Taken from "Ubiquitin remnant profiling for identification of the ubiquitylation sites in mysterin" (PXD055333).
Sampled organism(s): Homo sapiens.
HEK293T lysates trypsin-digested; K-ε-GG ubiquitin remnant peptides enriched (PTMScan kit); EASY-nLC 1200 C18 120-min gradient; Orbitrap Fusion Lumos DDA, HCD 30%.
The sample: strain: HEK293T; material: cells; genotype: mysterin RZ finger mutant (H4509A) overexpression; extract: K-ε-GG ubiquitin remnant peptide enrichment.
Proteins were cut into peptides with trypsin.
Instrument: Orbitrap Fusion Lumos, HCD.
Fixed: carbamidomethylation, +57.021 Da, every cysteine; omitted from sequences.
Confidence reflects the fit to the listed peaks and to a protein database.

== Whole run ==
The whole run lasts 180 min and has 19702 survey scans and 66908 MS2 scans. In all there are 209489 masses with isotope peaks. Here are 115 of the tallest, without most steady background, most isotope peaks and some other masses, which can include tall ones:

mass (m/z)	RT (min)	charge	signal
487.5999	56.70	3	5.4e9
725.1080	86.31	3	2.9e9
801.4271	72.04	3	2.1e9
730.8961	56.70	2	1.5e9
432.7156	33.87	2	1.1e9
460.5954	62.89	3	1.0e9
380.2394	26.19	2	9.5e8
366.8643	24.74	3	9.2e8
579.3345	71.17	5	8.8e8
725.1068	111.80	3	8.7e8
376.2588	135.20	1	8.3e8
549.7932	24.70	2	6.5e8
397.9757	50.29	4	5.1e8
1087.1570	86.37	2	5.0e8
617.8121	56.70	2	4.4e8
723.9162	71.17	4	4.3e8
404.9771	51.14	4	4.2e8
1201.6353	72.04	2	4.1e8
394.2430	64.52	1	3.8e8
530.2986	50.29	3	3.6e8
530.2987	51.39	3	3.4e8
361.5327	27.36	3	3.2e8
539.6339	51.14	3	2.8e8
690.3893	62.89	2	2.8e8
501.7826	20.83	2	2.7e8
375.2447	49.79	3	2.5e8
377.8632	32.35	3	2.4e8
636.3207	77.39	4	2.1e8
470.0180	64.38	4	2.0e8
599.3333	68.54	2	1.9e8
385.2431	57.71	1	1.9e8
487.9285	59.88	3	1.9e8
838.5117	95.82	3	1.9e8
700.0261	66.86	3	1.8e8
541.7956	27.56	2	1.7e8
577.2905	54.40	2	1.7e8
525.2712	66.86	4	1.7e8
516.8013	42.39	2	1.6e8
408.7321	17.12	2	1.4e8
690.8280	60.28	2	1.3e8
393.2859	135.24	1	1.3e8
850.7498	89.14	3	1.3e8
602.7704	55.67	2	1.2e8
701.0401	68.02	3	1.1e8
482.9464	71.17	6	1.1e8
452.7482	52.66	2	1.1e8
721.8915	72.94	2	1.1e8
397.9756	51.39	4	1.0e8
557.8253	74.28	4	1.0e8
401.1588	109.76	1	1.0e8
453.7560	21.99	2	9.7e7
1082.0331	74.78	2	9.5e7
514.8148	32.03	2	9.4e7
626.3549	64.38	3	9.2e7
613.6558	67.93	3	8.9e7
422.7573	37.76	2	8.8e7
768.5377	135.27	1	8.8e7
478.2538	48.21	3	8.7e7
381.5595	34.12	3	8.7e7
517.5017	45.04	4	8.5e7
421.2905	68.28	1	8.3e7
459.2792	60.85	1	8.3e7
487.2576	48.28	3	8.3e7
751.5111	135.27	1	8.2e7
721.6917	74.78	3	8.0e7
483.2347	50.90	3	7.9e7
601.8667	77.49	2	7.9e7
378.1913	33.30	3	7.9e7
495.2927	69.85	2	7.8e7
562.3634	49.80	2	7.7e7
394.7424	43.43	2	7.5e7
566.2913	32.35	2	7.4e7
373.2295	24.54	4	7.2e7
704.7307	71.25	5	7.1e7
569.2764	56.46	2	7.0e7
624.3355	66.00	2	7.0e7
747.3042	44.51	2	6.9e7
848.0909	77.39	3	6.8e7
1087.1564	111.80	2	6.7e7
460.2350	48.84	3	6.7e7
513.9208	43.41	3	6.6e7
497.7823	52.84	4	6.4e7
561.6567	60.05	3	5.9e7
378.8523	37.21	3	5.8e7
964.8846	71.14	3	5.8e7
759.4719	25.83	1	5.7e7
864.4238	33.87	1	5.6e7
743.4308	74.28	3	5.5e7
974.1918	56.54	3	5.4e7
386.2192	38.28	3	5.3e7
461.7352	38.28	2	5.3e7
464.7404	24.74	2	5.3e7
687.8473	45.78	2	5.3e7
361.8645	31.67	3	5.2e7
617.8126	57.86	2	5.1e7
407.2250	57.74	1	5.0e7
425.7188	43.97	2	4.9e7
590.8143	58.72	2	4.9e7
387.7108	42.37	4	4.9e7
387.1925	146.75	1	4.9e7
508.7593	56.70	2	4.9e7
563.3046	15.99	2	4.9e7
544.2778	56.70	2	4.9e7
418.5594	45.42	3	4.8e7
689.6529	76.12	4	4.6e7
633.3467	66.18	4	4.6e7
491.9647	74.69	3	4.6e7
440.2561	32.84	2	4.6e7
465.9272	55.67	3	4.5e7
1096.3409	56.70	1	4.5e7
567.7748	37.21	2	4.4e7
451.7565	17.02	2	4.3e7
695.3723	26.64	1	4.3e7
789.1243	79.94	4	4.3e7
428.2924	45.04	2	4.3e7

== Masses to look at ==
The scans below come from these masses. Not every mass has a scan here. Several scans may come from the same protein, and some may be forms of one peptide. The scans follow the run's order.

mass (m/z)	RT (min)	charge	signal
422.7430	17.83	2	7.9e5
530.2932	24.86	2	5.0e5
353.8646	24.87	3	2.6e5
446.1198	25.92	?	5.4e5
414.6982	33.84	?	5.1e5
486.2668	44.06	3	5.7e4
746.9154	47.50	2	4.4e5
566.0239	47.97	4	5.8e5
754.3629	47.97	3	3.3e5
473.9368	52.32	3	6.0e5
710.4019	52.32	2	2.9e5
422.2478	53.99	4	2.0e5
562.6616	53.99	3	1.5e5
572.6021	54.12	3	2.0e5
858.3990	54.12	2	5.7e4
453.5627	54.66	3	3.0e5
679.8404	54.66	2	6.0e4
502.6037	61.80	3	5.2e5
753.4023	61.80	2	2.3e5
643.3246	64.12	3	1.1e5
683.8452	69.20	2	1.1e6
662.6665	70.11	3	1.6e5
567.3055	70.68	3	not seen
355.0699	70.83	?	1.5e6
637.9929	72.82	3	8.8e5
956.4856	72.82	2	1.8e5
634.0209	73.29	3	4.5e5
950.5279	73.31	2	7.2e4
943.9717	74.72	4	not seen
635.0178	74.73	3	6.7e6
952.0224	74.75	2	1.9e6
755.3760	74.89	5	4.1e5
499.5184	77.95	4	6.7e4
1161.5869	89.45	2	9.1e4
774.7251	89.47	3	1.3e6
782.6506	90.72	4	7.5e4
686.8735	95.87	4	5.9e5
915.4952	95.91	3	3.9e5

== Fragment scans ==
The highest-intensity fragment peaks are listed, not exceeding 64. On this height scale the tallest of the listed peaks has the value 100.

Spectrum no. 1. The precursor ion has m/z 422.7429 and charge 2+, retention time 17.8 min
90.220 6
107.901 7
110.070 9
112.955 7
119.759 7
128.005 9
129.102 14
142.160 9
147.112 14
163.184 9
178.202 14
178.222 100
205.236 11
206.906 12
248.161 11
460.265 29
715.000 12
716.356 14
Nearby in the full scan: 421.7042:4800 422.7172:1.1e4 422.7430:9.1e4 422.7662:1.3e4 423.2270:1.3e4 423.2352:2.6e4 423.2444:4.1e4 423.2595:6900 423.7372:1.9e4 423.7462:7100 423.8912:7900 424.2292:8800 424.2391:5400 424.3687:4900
Ions assigned: y1 +K at 147.11 | y2 +T at 248.16 | b4 at 460.27 | y1-H2O at 129.10 | imm(H) at 110.07
ID: RFVGHTK
P(correct): 80%
Other possibilities: none

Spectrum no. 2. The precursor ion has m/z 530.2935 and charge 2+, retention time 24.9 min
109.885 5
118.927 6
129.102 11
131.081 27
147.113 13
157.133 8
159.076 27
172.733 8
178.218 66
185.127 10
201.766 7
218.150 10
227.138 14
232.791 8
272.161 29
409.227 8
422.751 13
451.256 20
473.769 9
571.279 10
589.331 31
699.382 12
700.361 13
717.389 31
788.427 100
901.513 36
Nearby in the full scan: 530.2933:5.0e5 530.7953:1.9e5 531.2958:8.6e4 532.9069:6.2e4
Ions assigned: y1 +K at 147.11 | y2 +A at 218.15 | y4 +K[GG]E at 589.33 | y5 +Q at 717.39 | y6 +A at 788.43 | y7 +L at 901.51 | y7^2 at 451.26 | b2 +SA at 159.08 | b3 +L at 272.16 | y1-H2O at 129.10 | y5-H2O at 699.38 | y5-NH3 at 700.36 | a2 at 131.08 | internal AL-CO at 157.13 | internal AL at 185.13 | internal AQK[GG]E at 571.28
ID: SALAQK[GG]EAK
P(correct): 99%
Other possibilities: none

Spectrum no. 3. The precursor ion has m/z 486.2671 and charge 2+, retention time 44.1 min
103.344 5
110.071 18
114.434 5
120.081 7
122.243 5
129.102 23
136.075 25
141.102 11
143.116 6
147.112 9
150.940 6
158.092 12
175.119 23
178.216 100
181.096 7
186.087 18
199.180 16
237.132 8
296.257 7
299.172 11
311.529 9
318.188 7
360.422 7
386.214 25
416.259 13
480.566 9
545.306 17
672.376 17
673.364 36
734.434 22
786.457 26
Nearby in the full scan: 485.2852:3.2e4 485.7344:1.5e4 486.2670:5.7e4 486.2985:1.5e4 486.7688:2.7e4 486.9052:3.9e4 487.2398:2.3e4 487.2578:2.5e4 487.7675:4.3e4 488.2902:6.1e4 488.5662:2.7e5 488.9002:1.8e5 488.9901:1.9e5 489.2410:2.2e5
Ions assigned: y1 +R at 175.12 | y3 +IQ at 416.26 | y4 +E at 545.31 | y5 +Q at 673.36 | y6 +I at 786.46 | b2 +NA at 186.09 | b3 +I at 299.17 | a2 at 158.09
ID: NAIQEIQR
P(correct): 85%
Other possibilities: none

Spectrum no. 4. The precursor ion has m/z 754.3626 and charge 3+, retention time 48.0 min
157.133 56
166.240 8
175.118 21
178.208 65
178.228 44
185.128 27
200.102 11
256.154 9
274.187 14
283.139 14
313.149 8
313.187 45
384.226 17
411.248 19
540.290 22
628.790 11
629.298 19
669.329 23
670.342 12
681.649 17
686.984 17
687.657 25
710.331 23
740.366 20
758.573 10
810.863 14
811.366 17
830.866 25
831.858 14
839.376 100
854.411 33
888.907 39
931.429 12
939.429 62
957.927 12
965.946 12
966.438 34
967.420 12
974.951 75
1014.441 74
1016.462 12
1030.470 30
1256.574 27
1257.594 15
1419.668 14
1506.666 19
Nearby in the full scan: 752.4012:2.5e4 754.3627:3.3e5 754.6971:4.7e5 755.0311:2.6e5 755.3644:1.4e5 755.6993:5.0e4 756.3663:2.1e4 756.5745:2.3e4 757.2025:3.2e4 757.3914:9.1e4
Ions assigned: y1 +R at 175.12 | y2 +V at 274.19 | y3 +H at 411.25 | y4 +E at 540.29 | y5 +E at 669.33 | y6 +A at 740.37 | y7 +N at 854.41 | y8 +C at 1014.44 | y9 +K[GG] at 1256.57 | y9^2 at 628.79 | y10 +Y at 1419.67 | y10^2 at 710.33 | y11 +S at 1506.67 | y12^2 +N at 810.86 | y13^2 +G at 839.38 | y14^2 +V at 888.91 | y15^2 +T at 939.43 | y16^2 +A at 974.95 | b2 +AL at 185.13 | b3 +Q at 313.19 | b4 +A at 384.23 | y13-NH3^2 at 830.87 | y16-H2O^2 at 965.95 | y16-NH3^2 at 966.44 | y17-NH3^2 at 1030.47 | a2 at 157.13 | internal QA at 200.10 | y12^2 isotope at 811.37
ID: ALQATVGNSYK[GG]CNAEEHVR
P(correct): 99%
Other possibilities: none

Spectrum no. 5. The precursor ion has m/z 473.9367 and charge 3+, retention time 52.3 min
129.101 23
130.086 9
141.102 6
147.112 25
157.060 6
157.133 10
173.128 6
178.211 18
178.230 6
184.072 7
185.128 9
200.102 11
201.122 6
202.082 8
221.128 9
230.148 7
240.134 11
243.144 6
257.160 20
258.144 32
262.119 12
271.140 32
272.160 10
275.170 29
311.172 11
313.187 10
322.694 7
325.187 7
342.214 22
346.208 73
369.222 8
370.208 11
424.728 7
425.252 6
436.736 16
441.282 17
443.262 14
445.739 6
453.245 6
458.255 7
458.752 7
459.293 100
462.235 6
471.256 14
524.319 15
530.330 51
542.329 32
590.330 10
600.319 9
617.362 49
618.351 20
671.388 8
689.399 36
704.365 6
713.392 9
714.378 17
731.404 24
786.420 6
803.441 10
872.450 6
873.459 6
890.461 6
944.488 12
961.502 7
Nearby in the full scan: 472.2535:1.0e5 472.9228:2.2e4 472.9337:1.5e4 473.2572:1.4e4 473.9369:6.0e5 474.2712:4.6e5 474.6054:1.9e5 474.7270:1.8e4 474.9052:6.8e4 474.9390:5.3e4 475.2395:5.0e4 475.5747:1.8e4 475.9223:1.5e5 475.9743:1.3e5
Ions assigned: y1 +K at 147.11 | y2 +Q at 275.17 | y3 +A at 346.21 | y4 +L at 459.29 | y4^2 at 230.15 | y5 +A at 530.33 | y6 +S at 617.36 | y7 +N at 731.40 | b2 +VK[GG] at 342.21 | b3 +V at 441.28 | b4 +T at 542.33 | b5 +F at 689.40 | b6 +N at 803.44 | b7^2 +S at 445.74 | b8 +A at 961.50 | y1-H2O at 129.10 | y1-NH3 at 130.09 | y2-H2O at 257.16 | y2-NH3 at 258.14 | y7-H2O at 713.39 | y7-NH3 at 714.38 | b2-NH3 at 325.19 | b4-H2O at 524.32 | b5-H2O at 671.39 | b6-NH3 at 786.42 | b7-H2O^2 at 436.74 | b8-NH3 at 944.49 | internal AL-CO at 157.13 | internal VT-CO at 173.13 | internal NS-H2O at 184.07 | internal AL at 185.13 | internal AQ at 200.10 | internal VT at 201.12 | internal NS at 202.08 | internal FN at 262.12 | internal SAL at 272.16 | internal LAQ at 313.19 | internal K[GG]VT-H2O at 425.25 | internal K[GG]VT at 443.26 | internal VTFN at 462.24 | internal K[GG]VTF at 590.33
ID: VK[GG]VTFNSALAQK
P(correct): 98%
Other possibilities: none

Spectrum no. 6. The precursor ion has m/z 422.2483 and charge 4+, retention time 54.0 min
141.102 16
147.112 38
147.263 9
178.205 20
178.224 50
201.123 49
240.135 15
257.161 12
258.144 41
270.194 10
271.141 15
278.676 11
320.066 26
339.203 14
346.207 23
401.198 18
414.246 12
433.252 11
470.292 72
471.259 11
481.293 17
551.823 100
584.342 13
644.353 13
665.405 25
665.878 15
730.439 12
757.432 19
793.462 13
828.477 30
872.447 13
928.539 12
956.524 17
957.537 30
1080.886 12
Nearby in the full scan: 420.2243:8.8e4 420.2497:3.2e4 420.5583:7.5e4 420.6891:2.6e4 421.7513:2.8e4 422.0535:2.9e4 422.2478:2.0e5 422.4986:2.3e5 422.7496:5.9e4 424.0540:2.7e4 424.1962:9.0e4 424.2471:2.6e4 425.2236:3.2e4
Ions assigned: y1 +K at 147.11 | y3 +AQ at 346.21 | y8^2 at 470.29 | y9^2 +Y at 551.82 | y11^2 +DL at 665.88 | b3 +LK[GG]D at 471.26 | b4 +L at 584.34 | y2-H2O at 257.16 | y2-NH3 at 258.14 | b2-NH3 at 339.20 | internal IR at 270.19 | internal IRPN at 481.29
ID: LK[GG]DLYIRPNIAQK
P(correct): 99%
Other possibilities: none

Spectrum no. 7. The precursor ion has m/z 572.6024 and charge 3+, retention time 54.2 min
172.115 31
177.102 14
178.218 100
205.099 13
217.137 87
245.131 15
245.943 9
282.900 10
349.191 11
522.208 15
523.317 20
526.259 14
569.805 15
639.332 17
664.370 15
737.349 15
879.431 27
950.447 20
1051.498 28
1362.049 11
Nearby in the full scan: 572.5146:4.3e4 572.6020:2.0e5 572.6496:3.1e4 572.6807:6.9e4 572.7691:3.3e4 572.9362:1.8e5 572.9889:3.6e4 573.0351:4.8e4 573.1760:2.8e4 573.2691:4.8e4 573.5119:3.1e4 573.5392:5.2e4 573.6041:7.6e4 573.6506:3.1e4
Ions assigned: y3 +AMK at 349.19 | y6 +K[GG]CQ at 879.43 | y7 +A at 950.45 | y8 +T at 1051.50 | y8^2 at 526.26 | b2 +MI at 245.13 | a2 at 217.14 | internal GF-CO at 177.10 | internal GF at 205.10
ID: MIGFSETAK[GG]CQAMK
P(correct): 90%
Other possibilities: none

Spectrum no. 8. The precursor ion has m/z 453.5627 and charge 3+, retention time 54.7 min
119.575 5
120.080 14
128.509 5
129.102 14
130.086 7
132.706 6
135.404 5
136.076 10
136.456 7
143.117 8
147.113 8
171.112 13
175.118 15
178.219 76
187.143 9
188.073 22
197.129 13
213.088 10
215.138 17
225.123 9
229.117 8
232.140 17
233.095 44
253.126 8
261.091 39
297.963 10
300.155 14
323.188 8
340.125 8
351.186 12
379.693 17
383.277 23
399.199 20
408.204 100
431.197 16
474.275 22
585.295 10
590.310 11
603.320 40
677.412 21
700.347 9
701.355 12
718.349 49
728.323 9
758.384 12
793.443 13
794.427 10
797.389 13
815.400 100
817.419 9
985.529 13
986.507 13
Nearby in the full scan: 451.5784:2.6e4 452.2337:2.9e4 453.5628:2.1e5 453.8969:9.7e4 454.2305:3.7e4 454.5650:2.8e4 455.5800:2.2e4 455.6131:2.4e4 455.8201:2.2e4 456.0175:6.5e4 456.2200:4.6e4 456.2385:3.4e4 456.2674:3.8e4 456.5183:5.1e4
Ions assigned: y1 +R at 175.12 | y2 +G at 232.14 | y3 +K[GG] at 474.28 | y4 +E at 603.32 | y5 +D at 718.35 | y6 +P at 815.40 | y6^2 at 408.20 | b2 +ME at 261.09 | b4 +IG at 431.20 | y6-H2O at 797.39 | y6-H2O^2 at 399.20 | a2 at 233.10 | internal IG-CO at 143.12 | internal IG at 171.11 | internal PD at 213.09 | internal EIG at 300.16
ID: MEIGLPDEK[GG]GR
P(correct): 99%
Other possibilities: none

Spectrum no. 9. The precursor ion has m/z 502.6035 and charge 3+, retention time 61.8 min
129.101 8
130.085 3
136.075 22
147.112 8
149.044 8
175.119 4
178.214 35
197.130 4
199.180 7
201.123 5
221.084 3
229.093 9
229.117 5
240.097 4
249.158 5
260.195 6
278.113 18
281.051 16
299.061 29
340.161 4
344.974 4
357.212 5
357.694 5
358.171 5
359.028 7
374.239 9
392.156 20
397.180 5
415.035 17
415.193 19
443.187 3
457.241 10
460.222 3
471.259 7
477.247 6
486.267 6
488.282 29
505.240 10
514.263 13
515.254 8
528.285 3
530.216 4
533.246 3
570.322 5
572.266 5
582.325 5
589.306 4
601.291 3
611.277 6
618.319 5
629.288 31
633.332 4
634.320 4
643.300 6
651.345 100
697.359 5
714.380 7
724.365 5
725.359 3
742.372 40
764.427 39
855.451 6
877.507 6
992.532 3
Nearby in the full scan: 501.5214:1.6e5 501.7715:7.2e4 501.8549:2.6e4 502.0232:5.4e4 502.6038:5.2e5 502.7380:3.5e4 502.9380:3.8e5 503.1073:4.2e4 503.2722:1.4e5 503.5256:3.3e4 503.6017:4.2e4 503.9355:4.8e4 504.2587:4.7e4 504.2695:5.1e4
Ions assigned: y1 +K at 147.11 | y2 +I at 260.20 | y3 +N at 374.24 | y4 +N at 488.28 | y5 +Y at 651.35 | y6 +L at 764.43 | y7 +I at 877.51 | y8 +D at 992.53 | b3 +GDK[GG] at 415.19 | b4 +V at 514.26 | b5 +D at 629.29 | b6 +I at 742.37 | b7 +L at 855.45 | y1-H2O at 129.10 | y1-NH3 at 130.09 | y3-NH3 at 357.21 | y4-NH3 at 471.26 | y5-NH3 at 634.32 | b3-H2O at 397.18 | b5-H2O at 611.28 | b6-H2O at 724.37 | a4 at 486.27 | a5 at 601.29 | a6 at 714.38 | internal DI-CO at 201.12 | internal NN at 229.09 | internal DI at 229.12 | internal YN at 278.11 | internal DK[GG] at 358.17 | internal YNN at 392.16 | internal DK[GG]V at 457.24 | internal LYNN at 505.24 | internal K[GG]VDI at 570.32 | internal DK[GG]VD at 572.27 | imm(Y) at 136.08
ID: GDK[GG]VDILYNNIK
P(correct): 99%
Other possibilities: none

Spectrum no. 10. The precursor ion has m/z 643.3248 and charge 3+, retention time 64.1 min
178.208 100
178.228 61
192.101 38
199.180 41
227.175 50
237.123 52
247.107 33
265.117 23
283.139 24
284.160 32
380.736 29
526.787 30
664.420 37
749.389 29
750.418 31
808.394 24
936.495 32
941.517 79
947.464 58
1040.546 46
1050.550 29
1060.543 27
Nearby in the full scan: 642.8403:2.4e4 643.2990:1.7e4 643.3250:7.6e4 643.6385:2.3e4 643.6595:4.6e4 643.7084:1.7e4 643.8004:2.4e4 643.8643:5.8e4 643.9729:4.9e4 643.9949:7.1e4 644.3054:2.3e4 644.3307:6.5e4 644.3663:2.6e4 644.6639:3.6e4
Ions assigned: y5 at 750.42 | y6 +W at 936.50 | y7 +N at 1050.55 | b2 +YT at 265.12 | b2-H2O at 247.11 | a2 at 237.12
ID: YTEGVQSLNWTK[GG]IM[Oxidation]K
P(correct): 80%
Other possibilities: YTEGVQSLNWTKIM[Oxidation]K[GG], probability 10%

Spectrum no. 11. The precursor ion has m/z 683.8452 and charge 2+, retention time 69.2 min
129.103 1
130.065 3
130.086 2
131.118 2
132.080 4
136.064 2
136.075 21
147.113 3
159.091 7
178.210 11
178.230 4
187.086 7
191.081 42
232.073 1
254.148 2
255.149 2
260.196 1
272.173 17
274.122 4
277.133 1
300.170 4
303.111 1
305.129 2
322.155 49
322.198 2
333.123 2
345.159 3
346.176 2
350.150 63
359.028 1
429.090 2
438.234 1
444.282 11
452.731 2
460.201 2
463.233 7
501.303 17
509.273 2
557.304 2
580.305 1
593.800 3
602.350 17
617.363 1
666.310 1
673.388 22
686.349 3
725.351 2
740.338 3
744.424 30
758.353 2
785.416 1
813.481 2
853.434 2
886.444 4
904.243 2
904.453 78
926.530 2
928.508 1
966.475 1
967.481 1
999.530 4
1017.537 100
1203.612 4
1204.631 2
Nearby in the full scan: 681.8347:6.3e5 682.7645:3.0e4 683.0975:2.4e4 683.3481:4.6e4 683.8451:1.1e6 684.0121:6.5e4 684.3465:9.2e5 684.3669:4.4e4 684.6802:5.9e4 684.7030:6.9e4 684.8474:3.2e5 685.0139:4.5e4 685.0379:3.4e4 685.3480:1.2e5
Ions assigned: y1 +K at 147.11 | y2 +I at 260.20 | y4 +PS at 444.28 | y5 +G at 501.30 | y6 +T at 602.35 | y7 +A at 673.39 | y8 +A at 744.42 | y9 +C at 904.45 | y9^2 at 452.73 | y10 +L at 1017.54 | y10^2 at 509.27 | y11 +W at 1203.61 | b2 +YW at 350.15 | b3 +L at 463.23 | y1-H2O at 129.10 | y1-NH3 at 130.09 | y9-H2O at 886.44 | y10-H2O at 999.53 | y11-NH3^2 at 593.80 | a2 at 322.16 | internal CA at 232.07 | internal WL-CO at 272.17 | internal LC at 274.12 | internal WL at 300.17 | internal CAA at 303.11 | internal LCA at 345.16 | internal WLC at 460.20 | imm(Y) at 136.08 | imm(W) at 159.09
ID: YWLCAATGPSIK
P(correct): 99%
Other possibilities: none

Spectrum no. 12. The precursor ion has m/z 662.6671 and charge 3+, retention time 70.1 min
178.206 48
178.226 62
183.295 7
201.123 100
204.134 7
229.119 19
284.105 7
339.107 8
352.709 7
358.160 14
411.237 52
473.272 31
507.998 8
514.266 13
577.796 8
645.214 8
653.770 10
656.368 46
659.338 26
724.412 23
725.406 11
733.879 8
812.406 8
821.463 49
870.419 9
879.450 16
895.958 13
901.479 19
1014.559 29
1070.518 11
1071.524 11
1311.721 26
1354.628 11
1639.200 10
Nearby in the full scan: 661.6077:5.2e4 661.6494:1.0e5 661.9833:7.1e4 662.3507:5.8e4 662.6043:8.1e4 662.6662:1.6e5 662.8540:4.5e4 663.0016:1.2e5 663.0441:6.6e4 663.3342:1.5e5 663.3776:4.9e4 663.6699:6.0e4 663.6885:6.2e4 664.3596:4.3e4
Ions assigned: y2 +GK at 204.13 | y5 +PAT at 473.27 | y7 +GE at 659.34 | y8 +K[GG] at 901.48 | y9 +L at 1014.56 | y12 +PSI at 1311.72 | y12^2 at 656.37 | y16^2 at 879.45 | b2 +DI at 229.12 | b3 +E at 358.16 | a2 at 201.12
ID: DIEAMDPSILK[GG]GEPATGK
P(correct): 90%
Other possibilities: none

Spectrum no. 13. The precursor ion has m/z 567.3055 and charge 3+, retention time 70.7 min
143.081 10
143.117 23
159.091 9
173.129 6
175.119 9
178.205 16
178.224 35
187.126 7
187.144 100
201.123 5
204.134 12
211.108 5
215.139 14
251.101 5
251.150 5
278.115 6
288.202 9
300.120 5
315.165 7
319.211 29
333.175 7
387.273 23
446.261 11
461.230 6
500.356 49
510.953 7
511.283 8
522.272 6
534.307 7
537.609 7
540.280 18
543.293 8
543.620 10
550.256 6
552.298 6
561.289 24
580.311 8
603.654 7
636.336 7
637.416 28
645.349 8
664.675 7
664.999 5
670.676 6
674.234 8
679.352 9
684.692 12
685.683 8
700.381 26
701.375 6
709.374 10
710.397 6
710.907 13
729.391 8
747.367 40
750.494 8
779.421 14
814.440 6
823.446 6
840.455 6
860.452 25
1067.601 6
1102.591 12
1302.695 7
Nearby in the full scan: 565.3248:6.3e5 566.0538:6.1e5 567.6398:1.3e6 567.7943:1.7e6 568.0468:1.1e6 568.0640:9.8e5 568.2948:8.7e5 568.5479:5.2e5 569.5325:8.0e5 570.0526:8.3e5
Ions assigned: y2 +GK at 204.13 | y3 +E at 333.18 | y4 +L at 446.26 | y5 +D at 561.29 | y6 +W at 747.37 | y7 +I at 860.45 | y8 +K[GG] at 1102.59 | y10 +SI at 1302.70 | y11^2 +P at 700.38 | y13^2 +TG at 779.42 | b2 +AA at 143.08 | b8 at 840.46 | y3-H2O at 315.17 | y8-NH3^2 at 543.29 | b7-H2O at 580.31 | imm(W) at 159.09
ID: AATGPSIK[GG]IWDLEGK
P(correct): 99%
Other possibilities: none

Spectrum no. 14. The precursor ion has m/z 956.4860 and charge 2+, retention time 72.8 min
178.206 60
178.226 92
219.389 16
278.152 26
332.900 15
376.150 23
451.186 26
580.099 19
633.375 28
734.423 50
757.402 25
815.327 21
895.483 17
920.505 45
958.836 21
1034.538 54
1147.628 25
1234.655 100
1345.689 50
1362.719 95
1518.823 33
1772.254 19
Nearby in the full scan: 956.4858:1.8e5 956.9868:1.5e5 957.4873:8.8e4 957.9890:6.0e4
Ions assigned: y2 +MK at 278.15 | y4 +K[GG]I at 633.38 | y5 +T at 734.42 | y6 +W at 920.51 | y7 +N at 1034.54 | y8 +L at 1147.63 | y9 +S at 1234.66 | y10 +Q at 1362.72 | y12 +GV at 1518.82 | b4 at 451.19 | y10-NH3 at 1345.69 | b3-H2O at 376.15
ID: YTEGVQSLNWTK[GG]IMK
P(correct): 99%
Other possibilities: none

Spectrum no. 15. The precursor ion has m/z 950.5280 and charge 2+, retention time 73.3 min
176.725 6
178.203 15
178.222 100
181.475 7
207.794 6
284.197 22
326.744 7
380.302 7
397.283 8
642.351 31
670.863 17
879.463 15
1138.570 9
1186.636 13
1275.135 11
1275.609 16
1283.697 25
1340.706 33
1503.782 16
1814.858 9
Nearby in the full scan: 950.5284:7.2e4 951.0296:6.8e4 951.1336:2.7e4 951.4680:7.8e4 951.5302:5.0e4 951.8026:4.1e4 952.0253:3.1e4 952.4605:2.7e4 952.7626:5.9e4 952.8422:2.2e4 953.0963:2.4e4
Ions assigned: y10 at 1186.64 | y11 +P at 1283.70 | y11^2 at 642.35 | y12 +G at 1340.71 | y12^2 at 670.86 | y13 +Y at 1503.78 | b3 +GIL at 284.20 | b4 +L at 397.28
ID: GILLYGPPGCGK[GG]TLLAR
P(correct): 90%
Other possibilities: none

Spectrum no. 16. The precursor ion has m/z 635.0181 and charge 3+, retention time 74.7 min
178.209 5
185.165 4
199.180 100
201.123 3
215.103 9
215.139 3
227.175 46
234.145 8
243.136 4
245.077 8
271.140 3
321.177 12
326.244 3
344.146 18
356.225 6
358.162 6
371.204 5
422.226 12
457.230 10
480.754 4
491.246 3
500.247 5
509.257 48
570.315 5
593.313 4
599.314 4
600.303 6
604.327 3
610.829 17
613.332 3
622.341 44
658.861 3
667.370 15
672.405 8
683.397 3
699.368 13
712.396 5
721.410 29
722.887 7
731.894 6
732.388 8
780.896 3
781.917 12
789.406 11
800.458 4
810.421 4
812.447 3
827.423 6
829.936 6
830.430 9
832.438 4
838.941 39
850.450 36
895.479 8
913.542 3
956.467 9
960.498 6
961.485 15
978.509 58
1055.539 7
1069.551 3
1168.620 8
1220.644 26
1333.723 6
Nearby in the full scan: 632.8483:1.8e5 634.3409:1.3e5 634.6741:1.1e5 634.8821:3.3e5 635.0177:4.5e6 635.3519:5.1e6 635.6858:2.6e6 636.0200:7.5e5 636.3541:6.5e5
Ions assigned: y2 +SK at 234.15 | y3 +S at 321.18 | y4 +T at 422.23 | y5 +S at 509.26 | y6 +I at 622.34 | y7 +V at 721.41 | y8 +E at 850.45 | y9 +Q at 978.51 | y10 +K[GG] at 1220.64 | y10^2 at 610.83 | y11 +L at 1333.72 | y11^2 at 667.37 | y12^2 +E at 731.89 | y13^2 +D at 789.41 | y14^2 +V at 838.94 | y15^2 +I at 895.48 | b2 +II at 227.18 | b3 +V at 326.24 | b5 +DE at 570.32 | b6 +L at 683.40 | y5-H2O at 491.25 | y6-H2O at 604.33 | y8-H2O at 832.44 | y9-H2O at 960.50 | y9-NH3 at 961.49 | y9-H2O^2 at 480.75 | y11-NH3^2 at 658.86 | y12-H2O^2 at 722.89 | y13-NH3^2 at 780.90 | y14-H2O^2 at 829.94 | y14-NH3^2 at 830.43 | a2 at 199.18 | internal IS at 201.12 | internal VD at 215.10 | internal EL-CO at 215.14 | internal EL at 243.14 | internal DE at 245.08 | internal VDE at 344.15 | internal DEL at 358.16 | internal K[GG]Q at 371.20 | internal IVDE at 457.23 | internal K[GG]QE at 500.25 | internal K[GG]QEV at 599.31 | internal DELK[GG] at 600.30 | internal ELK[GG]Q at 613.33
ID: IIVDELK[GG]QEVISTSSK
P(correct): 99%
Other possibilities: none

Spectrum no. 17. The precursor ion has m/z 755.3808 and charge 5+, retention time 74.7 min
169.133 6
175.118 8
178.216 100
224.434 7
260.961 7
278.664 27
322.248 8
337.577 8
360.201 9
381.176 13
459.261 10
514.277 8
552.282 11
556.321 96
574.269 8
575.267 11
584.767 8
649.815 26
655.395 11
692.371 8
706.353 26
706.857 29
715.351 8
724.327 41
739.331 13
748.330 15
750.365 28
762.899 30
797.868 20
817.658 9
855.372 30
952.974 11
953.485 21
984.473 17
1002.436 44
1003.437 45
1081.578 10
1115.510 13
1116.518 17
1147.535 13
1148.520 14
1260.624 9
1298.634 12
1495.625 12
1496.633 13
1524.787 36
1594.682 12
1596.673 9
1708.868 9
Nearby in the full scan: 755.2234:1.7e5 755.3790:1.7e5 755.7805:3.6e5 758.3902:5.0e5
Ions assigned: y1 +R at 175.12 | y3 +GQ at 360.20 | y4 +V at 459.26 | y5 +P at 556.32 | y5^2 at 278.66 | y6 +V at 655.40 | y10 at 1081.58 | y21^3 at 750.37 | b11 at 1298.63 | b11^2 at 649.82 | b12^2 +I at 706.35 | b13 +I at 1524.79 | b13^2 at 762.90 | b17^2 at 952.97 | b19^3 +VA at 692.37 | y21-NH3^2 at 1116.52 | b10-NH3^2 at 584.77 | internal PPDA at 381.18 | b12^2 isotope at 706.86
ID: K[GG]DEPKSGEEALIIPPDAVAVDCKDPDDVVPVGQR
P(correct): 70%
Other possibilities: KDEPK[GG]SGEEALIIPPDAVAVDCKDPDDVVPVGQR, probability 15%

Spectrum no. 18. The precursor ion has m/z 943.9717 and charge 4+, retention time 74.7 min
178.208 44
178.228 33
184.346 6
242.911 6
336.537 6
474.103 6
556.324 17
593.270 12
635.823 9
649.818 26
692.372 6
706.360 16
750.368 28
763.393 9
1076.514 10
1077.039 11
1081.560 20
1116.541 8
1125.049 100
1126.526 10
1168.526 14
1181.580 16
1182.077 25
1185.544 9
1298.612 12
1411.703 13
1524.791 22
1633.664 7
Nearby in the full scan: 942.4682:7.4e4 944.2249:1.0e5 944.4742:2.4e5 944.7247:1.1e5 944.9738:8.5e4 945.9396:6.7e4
Ions assigned: y5 at 556.32 | y10 at 1081.56 | y20^2 at 1076.51 | y21^2 +P at 1125.05 | y21^3 at 750.37 | y22^2 +I at 1181.58 | b10 at 1185.54 | b10^2 at 593.27 | b11 +L at 1298.61 | b11^2 at 649.82 | b12 +I at 1411.70 | b12^2 at 706.36 | b13 +I at 1524.79 | b19^3 at 692.37 | y21-NH3^2 at 1116.54 | b10-NH3 at 1168.53 | y22^2 isotope at 1182.08
ID: K[GG]DEPKSGEEALIIPPDAVAVDCKDPDDVVPVGQR
P(correct): 40%
Other possibilities: KDEPK[GG]SGEEALIIPPDAVAVDCKDPDDVVPVGQR, probability 20%

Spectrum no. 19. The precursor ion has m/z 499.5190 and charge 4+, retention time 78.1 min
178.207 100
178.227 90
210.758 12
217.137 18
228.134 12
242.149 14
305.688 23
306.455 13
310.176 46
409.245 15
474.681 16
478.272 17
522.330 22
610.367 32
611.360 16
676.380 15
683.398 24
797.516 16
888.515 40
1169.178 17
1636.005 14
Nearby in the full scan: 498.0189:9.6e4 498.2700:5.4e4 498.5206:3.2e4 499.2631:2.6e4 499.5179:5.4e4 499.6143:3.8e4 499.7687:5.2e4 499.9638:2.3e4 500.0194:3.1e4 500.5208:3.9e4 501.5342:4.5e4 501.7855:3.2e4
Ions assigned: y2 +YK at 310.18 | y3 +V at 409.25 | y4 +I at 522.33 | b2 +VQ at 228.13
ID: VQFHLK[GG]NFDMVIVYK
P(correct): 90%
Other possibilities: none

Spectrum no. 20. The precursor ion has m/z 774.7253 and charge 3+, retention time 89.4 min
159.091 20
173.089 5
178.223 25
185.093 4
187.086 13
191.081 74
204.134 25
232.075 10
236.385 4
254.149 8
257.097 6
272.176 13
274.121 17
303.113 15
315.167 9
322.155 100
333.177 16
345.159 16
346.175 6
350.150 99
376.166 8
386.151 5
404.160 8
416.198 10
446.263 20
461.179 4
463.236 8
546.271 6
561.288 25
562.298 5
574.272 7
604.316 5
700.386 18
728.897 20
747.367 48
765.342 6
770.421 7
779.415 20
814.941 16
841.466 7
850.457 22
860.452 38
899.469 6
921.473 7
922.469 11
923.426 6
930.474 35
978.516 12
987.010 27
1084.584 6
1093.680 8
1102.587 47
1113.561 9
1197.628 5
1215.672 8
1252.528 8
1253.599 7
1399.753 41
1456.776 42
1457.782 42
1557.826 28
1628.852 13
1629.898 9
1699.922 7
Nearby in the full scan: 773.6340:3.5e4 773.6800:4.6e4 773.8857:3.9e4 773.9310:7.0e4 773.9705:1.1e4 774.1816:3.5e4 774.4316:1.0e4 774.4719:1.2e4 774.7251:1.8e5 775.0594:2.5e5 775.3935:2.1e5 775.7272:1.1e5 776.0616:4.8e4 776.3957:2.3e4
Relative to scan 13, this peptide measures about 622.26 Da heavier. Shared peaks include that scan's y3, y4, y5, y6, y7, y8, y11^2 and y13^2. Moved by the same mass: scan 13's b2 to 765.34 (b6 here).
Ions assigned: y2 +GK at 204.13 | y3 +E at 333.18 | y4 +L at 446.26 | y5 +D at 561.29 | y6 +W at 747.37 | y7 +I at 860.45 | y8 +K[GG] at 1102.59 | y9 +I at 1215.67 | y11 +PS at 1399.75 | y11^2 at 700.39 | y12 +G at 1456.78 | y12^2 at 728.90 | y13 +T at 1557.83 | y13^2 at 779.42 | y14 +A at 1628.85 | y14^2 at 814.94 | y15 +A at 1699.92 | y15^2 at 850.46 | y16^2 +C at 930.47 | y17^2 +L at 987.01 | b2 +YW at 350.15 | b3 +L at 463.24 | b6 +CAA at 765.34 | b8 +TG at 923.43 | y3-H2O at 315.17 | y8-H2O at 1084.58 | y13-H2O^2 at 770.42 | y16-H2O^2 at 921.47 | y17-NH3^2 at 978.52 | a2 at 322.16 | internal PS at 185.09 | internal CA at 232.08 | internal LC at 274.12 | internal CAA at 303.11 | internal LCA at 345.16 | internal CAAT at 404.16 | internal LCAA at 416.20 | imm(W) at 159.09 | y12 isotope at 1457.78
ID: YWLCAATGPSIK[GG]IWDLEGK
P(correct): 99%
Other possibilities: none

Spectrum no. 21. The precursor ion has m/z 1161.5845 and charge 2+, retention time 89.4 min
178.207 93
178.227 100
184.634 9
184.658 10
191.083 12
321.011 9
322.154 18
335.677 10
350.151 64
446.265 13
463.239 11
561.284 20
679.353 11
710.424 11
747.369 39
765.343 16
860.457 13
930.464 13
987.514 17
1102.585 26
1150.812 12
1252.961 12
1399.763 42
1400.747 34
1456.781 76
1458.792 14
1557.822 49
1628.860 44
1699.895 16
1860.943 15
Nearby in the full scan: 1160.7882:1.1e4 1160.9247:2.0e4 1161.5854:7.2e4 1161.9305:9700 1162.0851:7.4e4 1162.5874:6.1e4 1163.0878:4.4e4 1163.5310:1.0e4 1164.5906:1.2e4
The same neutral mass as scan 20, in a different charge state and at about the same time. Recurring here: scan 20's y7, y8, y11, y12, y13, y14, y15 and y16^2.
Ions assigned: y4 at 446.27 | y5 +D at 561.28 | y6 +W at 747.37 | y7 +I at 860.46 | y8 +K[GG] at 1102.59 | y11 +PSI at 1399.76 | y12 +G at 1456.78 | y13 +T at 1557.82 | y14 +A at 1628.86 | y15 +A at 1699.90 | y16^2 +C at 930.46 | b2 +YW at 350.15 | b3 +L at 463.24 | b6 +CAA at 765.34 | a2 at 322.15
ID: YWLCAATGPSIK[GG]IWDLEGK
P(correct): 99%
Other possibilities: none

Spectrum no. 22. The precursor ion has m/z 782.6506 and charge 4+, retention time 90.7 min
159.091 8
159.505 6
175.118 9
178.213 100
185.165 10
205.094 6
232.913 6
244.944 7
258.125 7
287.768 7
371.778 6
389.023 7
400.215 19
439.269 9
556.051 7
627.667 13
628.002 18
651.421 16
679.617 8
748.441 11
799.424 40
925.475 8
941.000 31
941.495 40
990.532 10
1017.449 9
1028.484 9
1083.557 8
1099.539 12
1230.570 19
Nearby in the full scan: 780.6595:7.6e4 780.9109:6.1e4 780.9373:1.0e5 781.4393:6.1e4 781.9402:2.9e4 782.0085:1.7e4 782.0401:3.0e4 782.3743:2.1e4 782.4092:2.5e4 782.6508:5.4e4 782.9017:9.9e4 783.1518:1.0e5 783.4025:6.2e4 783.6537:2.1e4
Ions assigned: y1 +R at 175.12 | y6 at 799.42 | y6^2 at 400.22 | y8 +ND at 1028.48 | y9 +A at 1099.54 | y10 +M at 1230.57 | y15^2 at 941.00 | y15^3 at 627.67 | y16^2 +V at 990.53 | y23^3 at 941.50 | b2 +FG at 205.09 | b9-H2O at 1017.45 | internal WA at 258.13 | internal VPK[GG] at 439.27 | internal PK[GG]VLV at 651.42 | imm(W) at 159.09 | y15^3 isotope at 628.00
ID: FGTEWAQNTIVPK[GG]VLVMANDPNYLHR
P(correct): 90%
Other possibilities: none

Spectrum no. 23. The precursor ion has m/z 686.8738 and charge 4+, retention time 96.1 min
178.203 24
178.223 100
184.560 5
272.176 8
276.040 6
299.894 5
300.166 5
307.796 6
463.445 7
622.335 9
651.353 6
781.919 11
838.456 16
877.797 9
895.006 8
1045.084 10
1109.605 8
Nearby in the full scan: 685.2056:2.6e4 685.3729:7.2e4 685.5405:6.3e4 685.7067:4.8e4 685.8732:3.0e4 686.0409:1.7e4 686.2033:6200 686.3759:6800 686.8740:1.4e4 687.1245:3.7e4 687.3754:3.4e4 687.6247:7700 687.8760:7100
Ions assigned: y6 at 622.34 | y14^2 at 781.92 | y15^2 +I at 838.46 | y16^2 +I at 895.01 | y22^3 at 877.80 | b2 +IW at 300.17 | b18-H2O^2 at 1109.61 | a2 at 272.18
ID: IWDLEGK[GG]IIVDELKQEVISTSSK
P(correct): 90%
Other possibilities: none

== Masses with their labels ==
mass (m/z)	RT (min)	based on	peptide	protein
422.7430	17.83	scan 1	RFVGHTK (uncertain)	RACK1, if the peptide is right
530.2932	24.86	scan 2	SALAQK[GG]EAK	ITM2B
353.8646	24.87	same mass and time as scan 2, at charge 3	SALAQK[GG]EAK	ITM2B
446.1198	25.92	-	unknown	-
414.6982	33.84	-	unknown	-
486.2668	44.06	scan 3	NAIQEIQR	CUL3
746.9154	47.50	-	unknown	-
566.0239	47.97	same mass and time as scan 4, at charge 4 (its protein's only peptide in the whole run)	ALQATVGNSYK[GG]CNAEEHVR	LAMP1 (rests on one peptide)
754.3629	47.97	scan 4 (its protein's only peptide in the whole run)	ALQATVGNSYK[GG]CNAEEHVR	LAMP1 (rests on one peptide)
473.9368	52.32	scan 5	VK[GG]VTFNSALAQK	ITM2B
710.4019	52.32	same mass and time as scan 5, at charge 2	VK[GG]VTFNSALAQK	ITM2B
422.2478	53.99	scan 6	LK[GG]DLYIRPNIAQK	SUPT16H
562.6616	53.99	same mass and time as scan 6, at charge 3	LK[GG]DLYIRPNIAQK	SUPT16H
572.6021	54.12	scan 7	MIGFSETAK[GG]CQAMK	NSF
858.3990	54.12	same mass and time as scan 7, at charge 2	MIGFSETAK[GG]CQAMK	NSF
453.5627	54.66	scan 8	MEIGLPDEK[GG]GR	NSF
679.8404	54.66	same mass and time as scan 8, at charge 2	MEIGLPDEK[GG]GR	NSF
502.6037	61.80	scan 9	GDK[GG]VDILYNNIK	SUPT16H
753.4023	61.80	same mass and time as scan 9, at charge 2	GDK[GG]VDILYNNIK	SUPT16H
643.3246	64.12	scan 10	YTEGVQSLNWTK[GG]IM[Oxidation]K (site uncertain)	SUPT16H
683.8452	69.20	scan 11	YWLCAATGPSIK	RACK1
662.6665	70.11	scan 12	DIEAMDPSILK[GG]GEPATGK	NSF
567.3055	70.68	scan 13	AATGPSIK[GG]IWDLEGK	RACK1
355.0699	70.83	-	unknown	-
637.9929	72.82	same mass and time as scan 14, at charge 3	YTEGVQSLNWTK[GG]IMK	SUPT16H
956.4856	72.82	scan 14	YTEGVQSLNWTK[GG]IMK	SUPT16H
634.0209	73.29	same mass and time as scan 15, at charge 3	GILLYGPPGCGK[GG]TLLAR	NSF
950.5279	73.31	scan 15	GILLYGPPGCGK[GG]TLLAR	NSF
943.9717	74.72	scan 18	K[GG]DEPKSGEEALIIPPDAVAVDCKDPDDVVPVGQR (only a guess)	ITM2B, if the peptide is right
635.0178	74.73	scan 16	IIVDELK[GG]QEVISTSSK	RACK1
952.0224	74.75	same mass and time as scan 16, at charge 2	IIVDELK[GG]QEVISTSSK	RACK1
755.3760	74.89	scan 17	K[GG]DEPKSGEEALIIPPDAVAVDCKDPDDVVPVGQR (site uncertain)	ITM2B
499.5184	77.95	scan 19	VQFHLK[GG]NFDMVIVYK	SUPT16H
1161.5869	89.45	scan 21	YWLCAATGPSIK[GG]IWDLEGK	RACK1
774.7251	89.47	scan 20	YWLCAATGPSIK[GG]IWDLEGK	RACK1
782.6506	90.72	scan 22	FGTEWAQNTIVPK[GG]VLVMANDPNYLHR	PPP2R1B
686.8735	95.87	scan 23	IWDLEGK[GG]IIVDELKQEVISTSSK	RACK1
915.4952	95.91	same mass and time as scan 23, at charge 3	IWDLEGK[GG]IIVDELKQEVISTSSK	RACK1

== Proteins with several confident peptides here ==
- Scans 2, 5 and 17: 3 peptides of Integral membrane protein 2B (ITM2B, Q9Y287). These scans cover residues 2-50 of its 266 residues. Scan 18 may belong here too.
- Scans 6, 9, 10, 14 and 19: 4 peptides of FACT complex subunit SPT16 (SUPT16H, Q9Y5B9). These scans cover residues 662-674, 694-705, 848-862 and 893-907 of its 1047 residues.
- Scans 7, 8, 12 and 15: 4 peptides of Vesicle-fusing ATPase (NSF, P46459). These scans cover residues 151-168, 255-271, 393-403 and 573-586 of its 744 residues.
- Scans 11, 13, 16, 20, 21 and 23: 5 peptides of Small ribosomal subunit protein RACK1 (RACK1, P63244). These scans cover residues 246-280 of its 317 residues. Scan 1 may belong here too.